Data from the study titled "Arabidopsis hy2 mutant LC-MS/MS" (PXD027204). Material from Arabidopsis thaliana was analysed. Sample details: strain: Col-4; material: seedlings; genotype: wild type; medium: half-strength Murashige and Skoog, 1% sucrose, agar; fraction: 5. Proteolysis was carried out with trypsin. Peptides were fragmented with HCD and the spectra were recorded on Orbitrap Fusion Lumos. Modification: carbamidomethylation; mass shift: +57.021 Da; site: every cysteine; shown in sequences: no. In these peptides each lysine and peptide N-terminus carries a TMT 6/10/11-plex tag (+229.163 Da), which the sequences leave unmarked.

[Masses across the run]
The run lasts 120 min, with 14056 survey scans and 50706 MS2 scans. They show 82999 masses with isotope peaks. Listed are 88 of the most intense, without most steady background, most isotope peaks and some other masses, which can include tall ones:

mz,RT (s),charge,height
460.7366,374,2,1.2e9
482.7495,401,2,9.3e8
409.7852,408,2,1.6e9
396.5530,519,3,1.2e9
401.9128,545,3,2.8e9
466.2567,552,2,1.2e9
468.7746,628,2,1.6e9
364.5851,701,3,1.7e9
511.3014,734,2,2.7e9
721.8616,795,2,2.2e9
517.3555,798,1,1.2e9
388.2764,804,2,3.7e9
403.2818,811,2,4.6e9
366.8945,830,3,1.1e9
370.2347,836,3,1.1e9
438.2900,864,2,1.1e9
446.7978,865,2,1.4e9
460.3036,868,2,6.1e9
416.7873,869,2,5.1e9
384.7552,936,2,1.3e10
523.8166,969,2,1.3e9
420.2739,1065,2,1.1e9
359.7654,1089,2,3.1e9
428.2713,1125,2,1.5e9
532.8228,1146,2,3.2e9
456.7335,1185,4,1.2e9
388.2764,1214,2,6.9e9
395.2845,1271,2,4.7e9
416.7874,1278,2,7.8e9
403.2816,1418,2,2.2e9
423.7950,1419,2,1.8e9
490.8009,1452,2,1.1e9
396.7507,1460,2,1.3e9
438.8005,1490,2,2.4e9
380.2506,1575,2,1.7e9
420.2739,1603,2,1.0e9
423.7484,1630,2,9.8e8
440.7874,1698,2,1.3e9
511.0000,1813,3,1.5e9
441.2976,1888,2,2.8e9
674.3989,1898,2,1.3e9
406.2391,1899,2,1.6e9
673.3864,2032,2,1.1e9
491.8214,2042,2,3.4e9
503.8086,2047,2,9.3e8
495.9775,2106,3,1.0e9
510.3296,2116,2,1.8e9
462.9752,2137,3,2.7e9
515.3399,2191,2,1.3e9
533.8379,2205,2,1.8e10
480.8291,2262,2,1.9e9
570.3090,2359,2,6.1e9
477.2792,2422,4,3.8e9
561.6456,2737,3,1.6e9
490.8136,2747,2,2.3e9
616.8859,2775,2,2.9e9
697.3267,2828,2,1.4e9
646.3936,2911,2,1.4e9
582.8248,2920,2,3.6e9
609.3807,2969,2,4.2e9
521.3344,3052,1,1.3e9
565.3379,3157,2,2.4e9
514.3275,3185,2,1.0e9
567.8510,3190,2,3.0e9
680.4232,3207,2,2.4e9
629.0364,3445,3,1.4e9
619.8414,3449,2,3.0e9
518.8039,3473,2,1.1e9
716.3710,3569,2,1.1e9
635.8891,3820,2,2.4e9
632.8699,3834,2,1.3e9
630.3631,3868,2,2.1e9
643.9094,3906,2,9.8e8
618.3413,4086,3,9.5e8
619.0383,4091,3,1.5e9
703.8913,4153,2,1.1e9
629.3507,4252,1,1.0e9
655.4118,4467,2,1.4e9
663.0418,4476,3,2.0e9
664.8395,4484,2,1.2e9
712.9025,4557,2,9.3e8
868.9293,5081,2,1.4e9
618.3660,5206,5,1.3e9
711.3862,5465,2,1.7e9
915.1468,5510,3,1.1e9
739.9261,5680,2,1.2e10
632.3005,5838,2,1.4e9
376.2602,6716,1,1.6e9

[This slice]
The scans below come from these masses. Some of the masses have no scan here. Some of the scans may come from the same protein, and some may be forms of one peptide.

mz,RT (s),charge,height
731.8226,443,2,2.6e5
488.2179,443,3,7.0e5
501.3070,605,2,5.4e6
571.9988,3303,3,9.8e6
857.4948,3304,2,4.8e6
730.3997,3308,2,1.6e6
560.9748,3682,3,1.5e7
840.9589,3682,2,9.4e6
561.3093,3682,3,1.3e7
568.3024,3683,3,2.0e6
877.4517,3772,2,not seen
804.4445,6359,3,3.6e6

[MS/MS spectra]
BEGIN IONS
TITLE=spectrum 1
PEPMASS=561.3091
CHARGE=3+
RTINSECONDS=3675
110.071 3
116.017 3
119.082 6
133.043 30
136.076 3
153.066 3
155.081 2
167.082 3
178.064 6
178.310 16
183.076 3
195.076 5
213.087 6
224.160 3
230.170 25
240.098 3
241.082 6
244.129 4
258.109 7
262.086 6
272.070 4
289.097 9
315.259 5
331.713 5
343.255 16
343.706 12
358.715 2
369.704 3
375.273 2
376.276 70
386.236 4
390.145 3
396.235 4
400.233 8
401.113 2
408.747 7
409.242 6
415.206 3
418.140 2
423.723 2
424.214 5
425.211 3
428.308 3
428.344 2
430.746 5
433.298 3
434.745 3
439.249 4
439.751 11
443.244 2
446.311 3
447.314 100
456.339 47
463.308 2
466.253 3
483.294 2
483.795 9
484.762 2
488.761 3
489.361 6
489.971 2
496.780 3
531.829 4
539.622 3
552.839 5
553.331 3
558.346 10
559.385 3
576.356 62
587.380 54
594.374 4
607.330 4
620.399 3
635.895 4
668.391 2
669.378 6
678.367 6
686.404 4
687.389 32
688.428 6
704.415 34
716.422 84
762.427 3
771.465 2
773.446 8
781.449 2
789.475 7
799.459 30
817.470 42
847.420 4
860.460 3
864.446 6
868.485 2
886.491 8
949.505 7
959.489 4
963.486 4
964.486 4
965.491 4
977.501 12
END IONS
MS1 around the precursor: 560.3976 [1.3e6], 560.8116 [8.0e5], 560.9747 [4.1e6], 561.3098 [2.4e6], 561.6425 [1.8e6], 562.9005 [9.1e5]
Likeliest peptide: LLMETCQEAK isolated at M+1
Conf.: 99%
What each peak is:
mz,ion
133.043,immonium C(cam)
224.160,y2^2
230.170,whole tag
240.098,int. QE-H2O
258.109,int. QE
262.086,int. TC
289.097,int. CQ
315.259,a1
343.255,b1
343.706,y4-H2O^2
376.276,y1
390.145,int. TCQ
418.140,int. CQE
423.723,y5-H2O^2
424.214,y5-NH3^2
428.344,a2
447.314,y2
456.339,b2
558.346,y3-H2O
559.385,a3
576.356,y3
587.380,b3
686.404,y4-H2O
687.389,y4-NH3
688.428,a4
704.415,y4
716.422,b4
789.475,a5
799.459,b5-H2O
817.470,b5
847.420,y5-NH3
864.446,y5
949.505,a6
959.489,b6-H2O
965.491,y6
977.501,b6

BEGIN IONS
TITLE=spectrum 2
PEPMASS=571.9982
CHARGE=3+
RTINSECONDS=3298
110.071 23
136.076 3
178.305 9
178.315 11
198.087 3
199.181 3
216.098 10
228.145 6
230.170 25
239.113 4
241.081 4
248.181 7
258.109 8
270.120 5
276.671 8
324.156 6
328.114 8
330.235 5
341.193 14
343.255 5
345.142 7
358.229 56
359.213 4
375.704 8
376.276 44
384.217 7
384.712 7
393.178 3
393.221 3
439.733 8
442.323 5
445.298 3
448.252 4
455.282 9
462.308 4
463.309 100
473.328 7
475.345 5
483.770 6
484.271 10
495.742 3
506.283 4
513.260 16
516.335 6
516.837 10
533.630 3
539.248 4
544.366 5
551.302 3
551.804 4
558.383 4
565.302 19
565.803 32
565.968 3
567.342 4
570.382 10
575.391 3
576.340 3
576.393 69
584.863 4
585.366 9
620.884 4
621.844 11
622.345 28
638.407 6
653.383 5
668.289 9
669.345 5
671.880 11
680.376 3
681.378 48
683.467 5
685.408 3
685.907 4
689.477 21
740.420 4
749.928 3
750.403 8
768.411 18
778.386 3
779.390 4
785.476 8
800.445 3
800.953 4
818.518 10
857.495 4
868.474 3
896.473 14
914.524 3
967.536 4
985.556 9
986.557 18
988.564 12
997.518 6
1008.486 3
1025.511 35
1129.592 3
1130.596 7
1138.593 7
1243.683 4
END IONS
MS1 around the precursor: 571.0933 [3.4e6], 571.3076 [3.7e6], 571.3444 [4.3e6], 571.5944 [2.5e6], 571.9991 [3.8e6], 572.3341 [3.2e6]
Likeliest peptide: QPPESQELLSK
Conf.: 99%
What each peak is:
mz,ion
198.087,int. SQ-H2O
216.098,int. SQ
230.170,whole tag
258.109,int. QE
324.156,int. PPE
330.235,a1
345.142,int. ESQ
358.229,b1
376.276,y1
445.298,y2-H2O
455.282,b2
463.309,y2
539.248,int. PPESQ
558.383,y3-H2O
576.393,y3
621.844,y9-NH3^2
653.383,a4
668.289,int. PPESQE
681.378,b4
689.477,y4
740.420,a5
750.403,b5-H2O
768.411,b5
818.518,y5
857.495,p^2
868.474,a6
896.473,b6
997.518,a7
1008.486,b7-NH3
1025.511,b7
1138.593,b8

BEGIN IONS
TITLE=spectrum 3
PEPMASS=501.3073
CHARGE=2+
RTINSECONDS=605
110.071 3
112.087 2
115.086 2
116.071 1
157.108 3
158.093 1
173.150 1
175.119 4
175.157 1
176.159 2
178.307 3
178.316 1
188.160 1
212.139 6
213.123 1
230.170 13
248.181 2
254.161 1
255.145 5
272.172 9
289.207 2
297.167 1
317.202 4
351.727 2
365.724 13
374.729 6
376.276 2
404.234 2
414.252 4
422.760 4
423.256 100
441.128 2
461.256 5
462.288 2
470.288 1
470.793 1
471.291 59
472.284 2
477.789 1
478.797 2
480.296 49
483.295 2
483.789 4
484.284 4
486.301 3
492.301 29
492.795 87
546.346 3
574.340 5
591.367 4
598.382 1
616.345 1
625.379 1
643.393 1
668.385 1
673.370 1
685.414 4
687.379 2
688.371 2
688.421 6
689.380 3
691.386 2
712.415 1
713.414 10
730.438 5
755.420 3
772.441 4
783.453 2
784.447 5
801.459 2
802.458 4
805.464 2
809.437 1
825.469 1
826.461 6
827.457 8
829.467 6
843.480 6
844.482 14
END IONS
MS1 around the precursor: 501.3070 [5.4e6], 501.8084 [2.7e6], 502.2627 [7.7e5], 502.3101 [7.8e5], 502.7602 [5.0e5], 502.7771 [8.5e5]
Likeliest peptide: SSGLRPR
Conf.: 90%
What each peak is:
mz,ion
112.087,immonium R-NH3
157.108,y1-H2O
158.093,y1-NH3
175.119,y1
230.170,whole tag
254.161,y2-H2O
255.145,y2-NH3
272.172,y2
289.207,a1
317.202,b1
365.724,b5^2
404.234,b2
414.252,b6^2
461.256,b3
492.301,p-H2O^2
492.795,p-NH3^2
546.346,a4
574.340,b4
598.382,y5
668.385,y6-NH3
685.414,y6
713.414,b5-NH3
730.438,b5

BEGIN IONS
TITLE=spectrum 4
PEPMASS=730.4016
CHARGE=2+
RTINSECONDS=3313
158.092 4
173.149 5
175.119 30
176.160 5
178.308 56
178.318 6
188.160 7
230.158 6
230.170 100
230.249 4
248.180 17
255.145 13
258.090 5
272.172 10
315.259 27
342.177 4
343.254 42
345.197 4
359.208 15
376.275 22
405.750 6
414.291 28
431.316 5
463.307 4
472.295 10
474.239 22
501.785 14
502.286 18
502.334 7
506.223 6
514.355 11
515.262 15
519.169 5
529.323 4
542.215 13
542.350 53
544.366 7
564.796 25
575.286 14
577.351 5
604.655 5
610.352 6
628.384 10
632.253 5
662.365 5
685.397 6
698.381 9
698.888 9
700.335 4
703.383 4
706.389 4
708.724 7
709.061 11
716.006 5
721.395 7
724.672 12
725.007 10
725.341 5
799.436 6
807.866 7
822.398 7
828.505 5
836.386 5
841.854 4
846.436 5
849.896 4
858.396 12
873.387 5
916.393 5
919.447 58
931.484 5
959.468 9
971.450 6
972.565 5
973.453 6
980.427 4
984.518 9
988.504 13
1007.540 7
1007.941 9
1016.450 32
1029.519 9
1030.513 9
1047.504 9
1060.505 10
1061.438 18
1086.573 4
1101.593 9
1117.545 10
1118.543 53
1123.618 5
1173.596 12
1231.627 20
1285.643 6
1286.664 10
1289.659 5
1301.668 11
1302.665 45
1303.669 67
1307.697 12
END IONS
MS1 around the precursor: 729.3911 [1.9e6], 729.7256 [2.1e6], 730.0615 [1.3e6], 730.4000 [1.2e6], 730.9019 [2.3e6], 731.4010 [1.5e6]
Likeliest peptide: LEGVSLSGESPR
Conf.: 99%
What each peak is:
mz,ion
158.092,y1-NH3
175.119,y1
230.170,whole tag
255.145,y2-NH3
272.172,y2
315.259,a1
342.177,y3-NH3
343.254,b1
359.208,y3
472.295,b2
529.323,b3
628.384,b4
721.395,p-H2O^2
828.505,b6
931.484,y9
972.565,b8
988.504,y10
1101.593,b9
1117.545,y11
Apparently also in the isolation window: LAQPCCTLIR/2 at m/z 730.90, with b2 414.291, y4 502.334, b3 542.350, y5 662.365, b5 799.436, y6 822.398, y7 919.447, b6 959.468, y8 1047.504, b7 1060.505, y9 1118.543, b8 1173.596

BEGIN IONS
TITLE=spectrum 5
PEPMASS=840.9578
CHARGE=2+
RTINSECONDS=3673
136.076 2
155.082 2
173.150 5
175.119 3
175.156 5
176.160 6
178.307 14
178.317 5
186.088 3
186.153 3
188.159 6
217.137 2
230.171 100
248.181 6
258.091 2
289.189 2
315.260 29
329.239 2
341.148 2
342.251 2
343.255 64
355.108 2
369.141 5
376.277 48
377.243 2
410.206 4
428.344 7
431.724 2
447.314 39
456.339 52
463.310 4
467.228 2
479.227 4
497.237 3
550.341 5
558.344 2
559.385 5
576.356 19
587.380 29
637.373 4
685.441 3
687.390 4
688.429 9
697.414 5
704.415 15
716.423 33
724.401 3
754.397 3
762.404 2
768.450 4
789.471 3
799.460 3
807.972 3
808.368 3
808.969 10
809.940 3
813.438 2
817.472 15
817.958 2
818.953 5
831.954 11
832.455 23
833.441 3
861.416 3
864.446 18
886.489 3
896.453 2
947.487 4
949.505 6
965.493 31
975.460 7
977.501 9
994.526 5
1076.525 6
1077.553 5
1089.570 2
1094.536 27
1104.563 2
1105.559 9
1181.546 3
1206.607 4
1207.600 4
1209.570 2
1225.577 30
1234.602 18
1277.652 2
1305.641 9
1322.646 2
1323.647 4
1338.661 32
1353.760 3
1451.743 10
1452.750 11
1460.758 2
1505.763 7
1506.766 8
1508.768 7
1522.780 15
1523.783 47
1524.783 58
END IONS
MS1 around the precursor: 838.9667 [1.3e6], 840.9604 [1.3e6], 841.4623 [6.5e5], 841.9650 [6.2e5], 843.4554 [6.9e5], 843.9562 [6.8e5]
Likeliest peptide: LLMETCQEAK
Conf.: 99%
What each peak is:
mz,ion
230.171,whole tag
315.260,a1
343.255,b1
376.277,y1
428.344,a2
447.314,y2
456.339,b2
558.344,y3-H2O
559.385,a3
576.356,y3
587.380,b3
687.390,y4-NH3
688.429,a4
704.415,y4
716.423,b4
789.471,a5
799.460,b5-H2O
817.472,b5
831.954,p-H2O^2
864.446,y5
947.487,y6-H2O
949.505,a6
965.493,y6
977.501,b6
1076.525,y7-H2O
1094.536,y7
1105.559,b7
1206.607,a8
1207.600,a8 isotope
1225.577,y8
1234.602,b8
1277.652,a9
1305.641,b9
1338.661,y9

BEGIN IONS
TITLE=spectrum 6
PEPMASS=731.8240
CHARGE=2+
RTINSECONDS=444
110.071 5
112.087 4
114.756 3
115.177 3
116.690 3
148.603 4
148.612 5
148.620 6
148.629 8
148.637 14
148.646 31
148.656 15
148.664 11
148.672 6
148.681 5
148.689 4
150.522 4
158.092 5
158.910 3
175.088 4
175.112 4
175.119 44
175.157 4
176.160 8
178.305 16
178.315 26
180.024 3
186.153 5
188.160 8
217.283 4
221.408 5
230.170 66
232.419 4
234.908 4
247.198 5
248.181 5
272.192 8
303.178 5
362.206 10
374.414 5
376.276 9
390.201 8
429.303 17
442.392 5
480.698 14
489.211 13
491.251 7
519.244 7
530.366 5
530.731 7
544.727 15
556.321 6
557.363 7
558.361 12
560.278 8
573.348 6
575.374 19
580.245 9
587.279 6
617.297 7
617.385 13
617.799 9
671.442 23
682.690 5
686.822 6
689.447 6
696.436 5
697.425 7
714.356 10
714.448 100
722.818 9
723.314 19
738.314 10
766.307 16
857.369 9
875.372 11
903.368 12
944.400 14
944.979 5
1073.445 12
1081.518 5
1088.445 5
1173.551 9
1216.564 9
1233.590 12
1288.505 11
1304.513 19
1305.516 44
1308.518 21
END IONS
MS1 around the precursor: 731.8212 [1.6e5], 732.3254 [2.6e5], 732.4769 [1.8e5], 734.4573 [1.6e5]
Likeliest peptide: CESCHGQAER
Conf.: 99%
What each peak is:
mz,ion
110.071,immonium H
112.087,immonium R-NH3
158.092,y1-NH3
175.119,y1
230.170,whole tag
362.206,a1
390.201,b1
480.698,b6^2
491.251,a2
519.244,b2
544.727,b7^2
560.278,y5
580.245,b8^2
722.818,p-H2O^2
723.314,p-NH3^2
738.314,a4
766.307,b4
857.369,y7
875.372,a5
903.368,b5
944.400,y8
1073.445,y9
1088.445,b7

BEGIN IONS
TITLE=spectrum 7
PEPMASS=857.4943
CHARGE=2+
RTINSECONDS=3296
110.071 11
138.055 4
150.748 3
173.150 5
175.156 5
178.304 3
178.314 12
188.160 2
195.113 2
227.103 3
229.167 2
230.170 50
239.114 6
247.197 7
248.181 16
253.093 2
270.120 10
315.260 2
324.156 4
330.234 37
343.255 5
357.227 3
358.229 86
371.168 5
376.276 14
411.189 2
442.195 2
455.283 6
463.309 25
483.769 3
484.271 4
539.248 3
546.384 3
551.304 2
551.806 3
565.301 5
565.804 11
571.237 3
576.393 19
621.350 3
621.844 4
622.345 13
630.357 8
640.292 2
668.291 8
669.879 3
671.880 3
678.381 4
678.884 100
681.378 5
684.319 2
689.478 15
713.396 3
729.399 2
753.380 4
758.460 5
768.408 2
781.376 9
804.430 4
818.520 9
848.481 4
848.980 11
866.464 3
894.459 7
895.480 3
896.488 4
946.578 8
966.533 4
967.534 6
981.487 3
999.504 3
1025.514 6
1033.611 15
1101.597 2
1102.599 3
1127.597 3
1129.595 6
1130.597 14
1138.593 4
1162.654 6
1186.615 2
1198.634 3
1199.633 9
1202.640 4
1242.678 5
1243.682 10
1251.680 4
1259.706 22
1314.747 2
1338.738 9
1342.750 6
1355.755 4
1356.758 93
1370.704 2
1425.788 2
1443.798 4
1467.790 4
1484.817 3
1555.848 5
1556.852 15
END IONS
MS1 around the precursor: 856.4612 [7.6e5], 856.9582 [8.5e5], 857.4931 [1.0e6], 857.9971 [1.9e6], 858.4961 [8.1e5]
Same neutral mass as scan 2, in a different charge state and at about the same time. The peaks in common include scan 2's b5, b7, b8, y1, y2, y3, y4 and y5.
Likeliest peptide: QPPESQELLSK
Conf.: 99%
What each peak is:
mz,ion
195.113,int. PP
227.103,int. PE
230.170,whole tag
324.156,int. PPE
330.234,a1
358.229,b1
376.276,y1
411.189,int. PPES
442.195,int. PESQ
455.283,b2
463.309,y2
539.248,int. PPESQ
571.237,int. PESQE
576.393,y3
621.350,y9-H2O^2
621.844,y9-NH3^2
630.357,y9^2
668.291,int. PPESQE
669.879,y10-H2O^2
678.884,y10^2
681.378,b4
684.319,int. PESQEL
689.478,y4
768.408,b5
818.520,y5
848.481,p-H2O^2
848.980,p-NH3^2
946.578,y6
1025.514,b7
1033.611,y7
1138.593,b8
1162.654,y8
1242.678,y9-NH3
1251.680,b9
1259.706,y9
1338.738,y10-H2O
1356.758,y10

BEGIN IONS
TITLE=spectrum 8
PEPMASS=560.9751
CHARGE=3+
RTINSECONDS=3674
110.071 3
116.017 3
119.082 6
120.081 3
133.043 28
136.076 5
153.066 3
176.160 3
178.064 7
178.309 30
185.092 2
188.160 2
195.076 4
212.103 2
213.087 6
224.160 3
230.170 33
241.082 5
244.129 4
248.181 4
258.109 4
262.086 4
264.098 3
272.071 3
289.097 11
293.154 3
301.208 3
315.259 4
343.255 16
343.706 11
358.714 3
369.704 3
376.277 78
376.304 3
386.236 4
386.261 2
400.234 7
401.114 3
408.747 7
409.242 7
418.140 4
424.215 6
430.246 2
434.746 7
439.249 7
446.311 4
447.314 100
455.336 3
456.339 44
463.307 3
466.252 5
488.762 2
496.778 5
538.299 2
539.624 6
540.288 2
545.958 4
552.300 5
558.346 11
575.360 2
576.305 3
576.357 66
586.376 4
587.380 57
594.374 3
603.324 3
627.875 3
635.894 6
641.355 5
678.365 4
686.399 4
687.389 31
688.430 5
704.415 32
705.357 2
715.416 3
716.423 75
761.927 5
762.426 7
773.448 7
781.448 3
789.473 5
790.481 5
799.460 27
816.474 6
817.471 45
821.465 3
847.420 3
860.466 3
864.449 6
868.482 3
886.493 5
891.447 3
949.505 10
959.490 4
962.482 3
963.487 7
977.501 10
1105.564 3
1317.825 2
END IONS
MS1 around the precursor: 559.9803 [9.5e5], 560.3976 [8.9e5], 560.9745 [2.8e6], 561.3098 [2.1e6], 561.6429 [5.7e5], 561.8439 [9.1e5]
Same neutral mass as scan 5, in a different charge state and at about the same time. Shared peaks include scan 5's b5, b6, b7, y1, y2, y3, y4 and y5.
Likeliest peptide: LLMETCQEAK
Conf.: 99%
What each peak is:
mz,ion
133.043,immonium C(cam)
224.160,y2^2
230.170,whole tag
258.109,int. QE
262.086,int. TC
289.097,int. CQ
315.259,a1
343.255,b1
343.706,y4-H2O^2
376.277,y1
418.140,int. CQE
424.215,y5-NH3^2
447.314,y2
456.339,b2
558.346,y3-H2O
576.357,y3
587.380,b3
686.399,y4-H2O
687.389,y4-NH3
688.430,a4
704.415,y4
716.423,b4
789.473,a5
790.481,a5 isotope
799.460,b5-H2O
817.471,b5
847.420,y5-NH3
864.449,y5
949.505,a6
959.490,b6-H2O
977.501,b6
1105.564,b7

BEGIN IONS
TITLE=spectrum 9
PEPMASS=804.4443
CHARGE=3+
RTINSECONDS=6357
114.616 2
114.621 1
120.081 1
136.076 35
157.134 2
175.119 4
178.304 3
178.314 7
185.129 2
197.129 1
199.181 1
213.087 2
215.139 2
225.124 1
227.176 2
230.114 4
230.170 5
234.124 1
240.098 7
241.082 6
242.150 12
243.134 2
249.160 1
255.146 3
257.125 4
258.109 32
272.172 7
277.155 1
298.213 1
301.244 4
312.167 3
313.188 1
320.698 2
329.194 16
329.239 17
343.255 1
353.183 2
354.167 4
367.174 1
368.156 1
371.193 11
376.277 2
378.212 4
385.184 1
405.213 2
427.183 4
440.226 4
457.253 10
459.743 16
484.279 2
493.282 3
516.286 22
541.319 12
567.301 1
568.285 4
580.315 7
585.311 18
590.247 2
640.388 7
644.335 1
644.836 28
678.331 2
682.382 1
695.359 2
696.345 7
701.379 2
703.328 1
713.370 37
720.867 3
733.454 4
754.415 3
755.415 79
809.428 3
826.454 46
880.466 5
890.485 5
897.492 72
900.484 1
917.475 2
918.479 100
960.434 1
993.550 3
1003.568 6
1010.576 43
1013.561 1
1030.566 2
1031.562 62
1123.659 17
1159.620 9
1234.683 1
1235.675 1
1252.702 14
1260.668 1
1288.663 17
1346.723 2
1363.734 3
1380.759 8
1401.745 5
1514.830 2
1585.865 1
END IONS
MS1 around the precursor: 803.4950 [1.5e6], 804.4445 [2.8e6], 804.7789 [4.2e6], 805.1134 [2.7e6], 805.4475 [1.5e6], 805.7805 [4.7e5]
Likeliest peptide: VPDVDYIQELLAIQQQGPR
Conf.: 99%
What each peak is:
mz,ion
136.076,immonium Y
157.134,int. LA-CO
175.119,y1
185.129,int. LA
199.181,int. LL-CO
213.087,int. PD
215.139,int. EL-CO
225.124,int. EL-H2O
227.176,int. LL
230.114,int. QE-CO
230.170,whole tag
240.098,int. QE-H2O
242.150,int. IQ
243.134,int. EL
249.160,int. YI-CO
255.146,y2-NH3
257.125,int. QQ
258.109,int. QE
272.172,y2
277.155,int. YI
298.213,int. LLA
301.244,a1
312.167,y3-NH3
313.188,int. AIQ
329.194,y3
329.239,b1
353.183,int. IQE-H2O
371.193,int. IQE
385.184,int. QQQ
405.213,y7-NH3^2
427.183,int. PDVD
440.226,y4-NH3
457.253,y4
484.279,int. IQEL
541.319,b3
568.285,y5-NH3
585.311,y5
590.247,int. PDVDY
640.388,b4
696.345,y6-NH3
703.328,int. PDVDYI
713.370,y6
755.415,b5
809.428,y7-NH3
826.454,y7
880.466,y8-NH3
890.485,a6
897.492,y8
918.479,b6
993.550,y9-NH3
1003.568,a7
1010.576,y9
1013.561,b7-H2O
1031.562,b7
1123.659,y10
1159.620,b8
1234.683,y11-H2O
1235.675,y11-NH3
1252.702,y11
1260.668,a9
1288.663,b9
1363.734,y12-NH3
1380.759,y12
1401.745,b10
1514.830,b11
1585.865,b12

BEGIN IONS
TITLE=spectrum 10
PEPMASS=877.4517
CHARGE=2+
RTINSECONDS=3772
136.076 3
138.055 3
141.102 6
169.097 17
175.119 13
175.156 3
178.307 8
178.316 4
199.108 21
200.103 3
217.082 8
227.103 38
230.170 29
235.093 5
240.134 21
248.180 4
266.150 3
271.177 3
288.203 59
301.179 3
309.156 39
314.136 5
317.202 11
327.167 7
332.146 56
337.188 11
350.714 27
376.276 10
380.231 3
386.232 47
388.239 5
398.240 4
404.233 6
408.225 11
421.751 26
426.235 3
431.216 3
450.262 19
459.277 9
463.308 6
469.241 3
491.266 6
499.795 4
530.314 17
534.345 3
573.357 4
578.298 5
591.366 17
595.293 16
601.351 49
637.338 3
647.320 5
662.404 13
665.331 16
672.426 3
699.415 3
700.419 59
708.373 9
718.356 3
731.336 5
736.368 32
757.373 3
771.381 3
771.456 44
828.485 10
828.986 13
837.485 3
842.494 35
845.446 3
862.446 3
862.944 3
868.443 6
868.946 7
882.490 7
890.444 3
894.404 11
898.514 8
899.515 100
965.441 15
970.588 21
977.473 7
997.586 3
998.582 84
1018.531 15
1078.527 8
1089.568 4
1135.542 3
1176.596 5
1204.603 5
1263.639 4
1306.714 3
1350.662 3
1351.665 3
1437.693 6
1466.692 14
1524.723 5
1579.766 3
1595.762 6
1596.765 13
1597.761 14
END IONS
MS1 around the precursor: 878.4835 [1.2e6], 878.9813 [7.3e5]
Likeliest peptide: SSSSSAPGSLNFDLR
Conf.: 99%
What each peak is:
mz,ion
175.119,y1
230.170,whole tag
271.177,y2-NH3
288.203,y2
317.202,b1
404.233,b2
491.266,b3
578.298,b4
637.338,a5
647.320,b5-H2O
665.331,b5
708.373,a6
718.356,b6-H2O
736.368,b6
862.446,a8
868.443,p-H2O^2
868.946,p-H2O^2 isotope
890.444,b8
977.473,b9
1018.531,y9
1089.568,y10
1176.596,y11
1204.603,b11
1263.639,y12
1350.662,y13
1351.665,b12
1437.693,y14
1466.692,b13
1579.766,b14

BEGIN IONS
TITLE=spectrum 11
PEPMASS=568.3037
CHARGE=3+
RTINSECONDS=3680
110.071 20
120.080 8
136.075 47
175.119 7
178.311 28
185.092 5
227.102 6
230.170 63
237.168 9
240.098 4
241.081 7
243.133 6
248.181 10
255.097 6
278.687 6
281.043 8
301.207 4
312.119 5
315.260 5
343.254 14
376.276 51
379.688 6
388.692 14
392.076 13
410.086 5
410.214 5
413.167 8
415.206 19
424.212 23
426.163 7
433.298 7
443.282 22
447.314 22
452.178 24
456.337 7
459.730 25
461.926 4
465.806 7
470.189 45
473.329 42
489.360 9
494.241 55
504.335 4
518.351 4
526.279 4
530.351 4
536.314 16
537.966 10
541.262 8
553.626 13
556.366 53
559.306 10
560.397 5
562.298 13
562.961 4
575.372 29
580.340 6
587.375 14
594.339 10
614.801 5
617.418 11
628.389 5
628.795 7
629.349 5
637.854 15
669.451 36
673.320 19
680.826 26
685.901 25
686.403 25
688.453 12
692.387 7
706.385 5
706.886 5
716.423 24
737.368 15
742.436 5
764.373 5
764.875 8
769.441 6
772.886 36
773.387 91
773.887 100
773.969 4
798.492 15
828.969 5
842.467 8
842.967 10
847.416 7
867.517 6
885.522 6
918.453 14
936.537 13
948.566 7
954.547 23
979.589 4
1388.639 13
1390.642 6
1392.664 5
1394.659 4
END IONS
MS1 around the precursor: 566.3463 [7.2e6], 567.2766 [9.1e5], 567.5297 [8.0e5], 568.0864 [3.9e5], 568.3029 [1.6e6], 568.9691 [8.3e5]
Likeliest peptide: LLMETCQEAK plus a sodium ion in place of a proton (+21.982 Da), site not determined
Conf.: 40%
What each peak is:
mz,ion
230.170,whole tag
315.260,a1
343.254,b1
376.276,y1
447.314,y2
456.337,b2
494.241,y6^2
562.298,p-H2O^3
587.375,b3
680.826,y9^2
716.423,b4

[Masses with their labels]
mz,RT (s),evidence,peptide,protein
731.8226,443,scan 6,CESCHGQAER,MRS2-11
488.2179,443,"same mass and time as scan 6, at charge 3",CESCHGQAER,MRS2-11
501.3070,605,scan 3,SSGLRPR,MRS2-11
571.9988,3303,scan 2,QPPESQELLSK,Uncharacterized protein (A0A5S9XP41)
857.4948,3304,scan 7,QPPESQELLSK,Uncharacterized protein (A0A5S9XP41)
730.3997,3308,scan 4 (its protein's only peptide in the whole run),LEGVSLSGESPR,Photolyase/cryptochrome alpha/beta domain-containing protein (A0A5S9XVP4) (rests on one peptide)
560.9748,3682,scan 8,LLMETCQEAK,Uncharacterized protein (A0A5S9XP41)
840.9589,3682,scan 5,LLMETCQEAK,Uncharacterized protein (A0A5S9XP41)
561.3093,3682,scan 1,LLMETCQEAK isolated at M+1,Uncharacterized protein (A0A5S9XP41)
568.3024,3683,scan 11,LLMETCQEAK + a sodium ion in place of a proton (+21.982 Da) (site open) (only a guess),"Uncharacterized protein (A0A5S9XP41), if the peptide is right"
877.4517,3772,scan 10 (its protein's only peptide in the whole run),SSSSSAPGSLNFDLR,GGR (rests on one peptide)
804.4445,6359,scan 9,VPDVDYIQELLAIQQQGPR,Uncharacterized protein (A0A5S9XP41)

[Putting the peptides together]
- Scans 1, 2, 5, 7, 8 and 9: 3 peptides of Uncharacterized protein (C24_LOCUS16248, A0A5S9XP41). These scans cover residues 128-146, 214-224 and 267-276 of its 288 residues. Scan 11 may belong here too.
- Scans 3 and 6: 2 peptides of Magnesium transporter MRS2-11, chloroplastic (MRS2-11, Q058N4). These scans cover residues 154-160 and 360-369 of its 459 residues.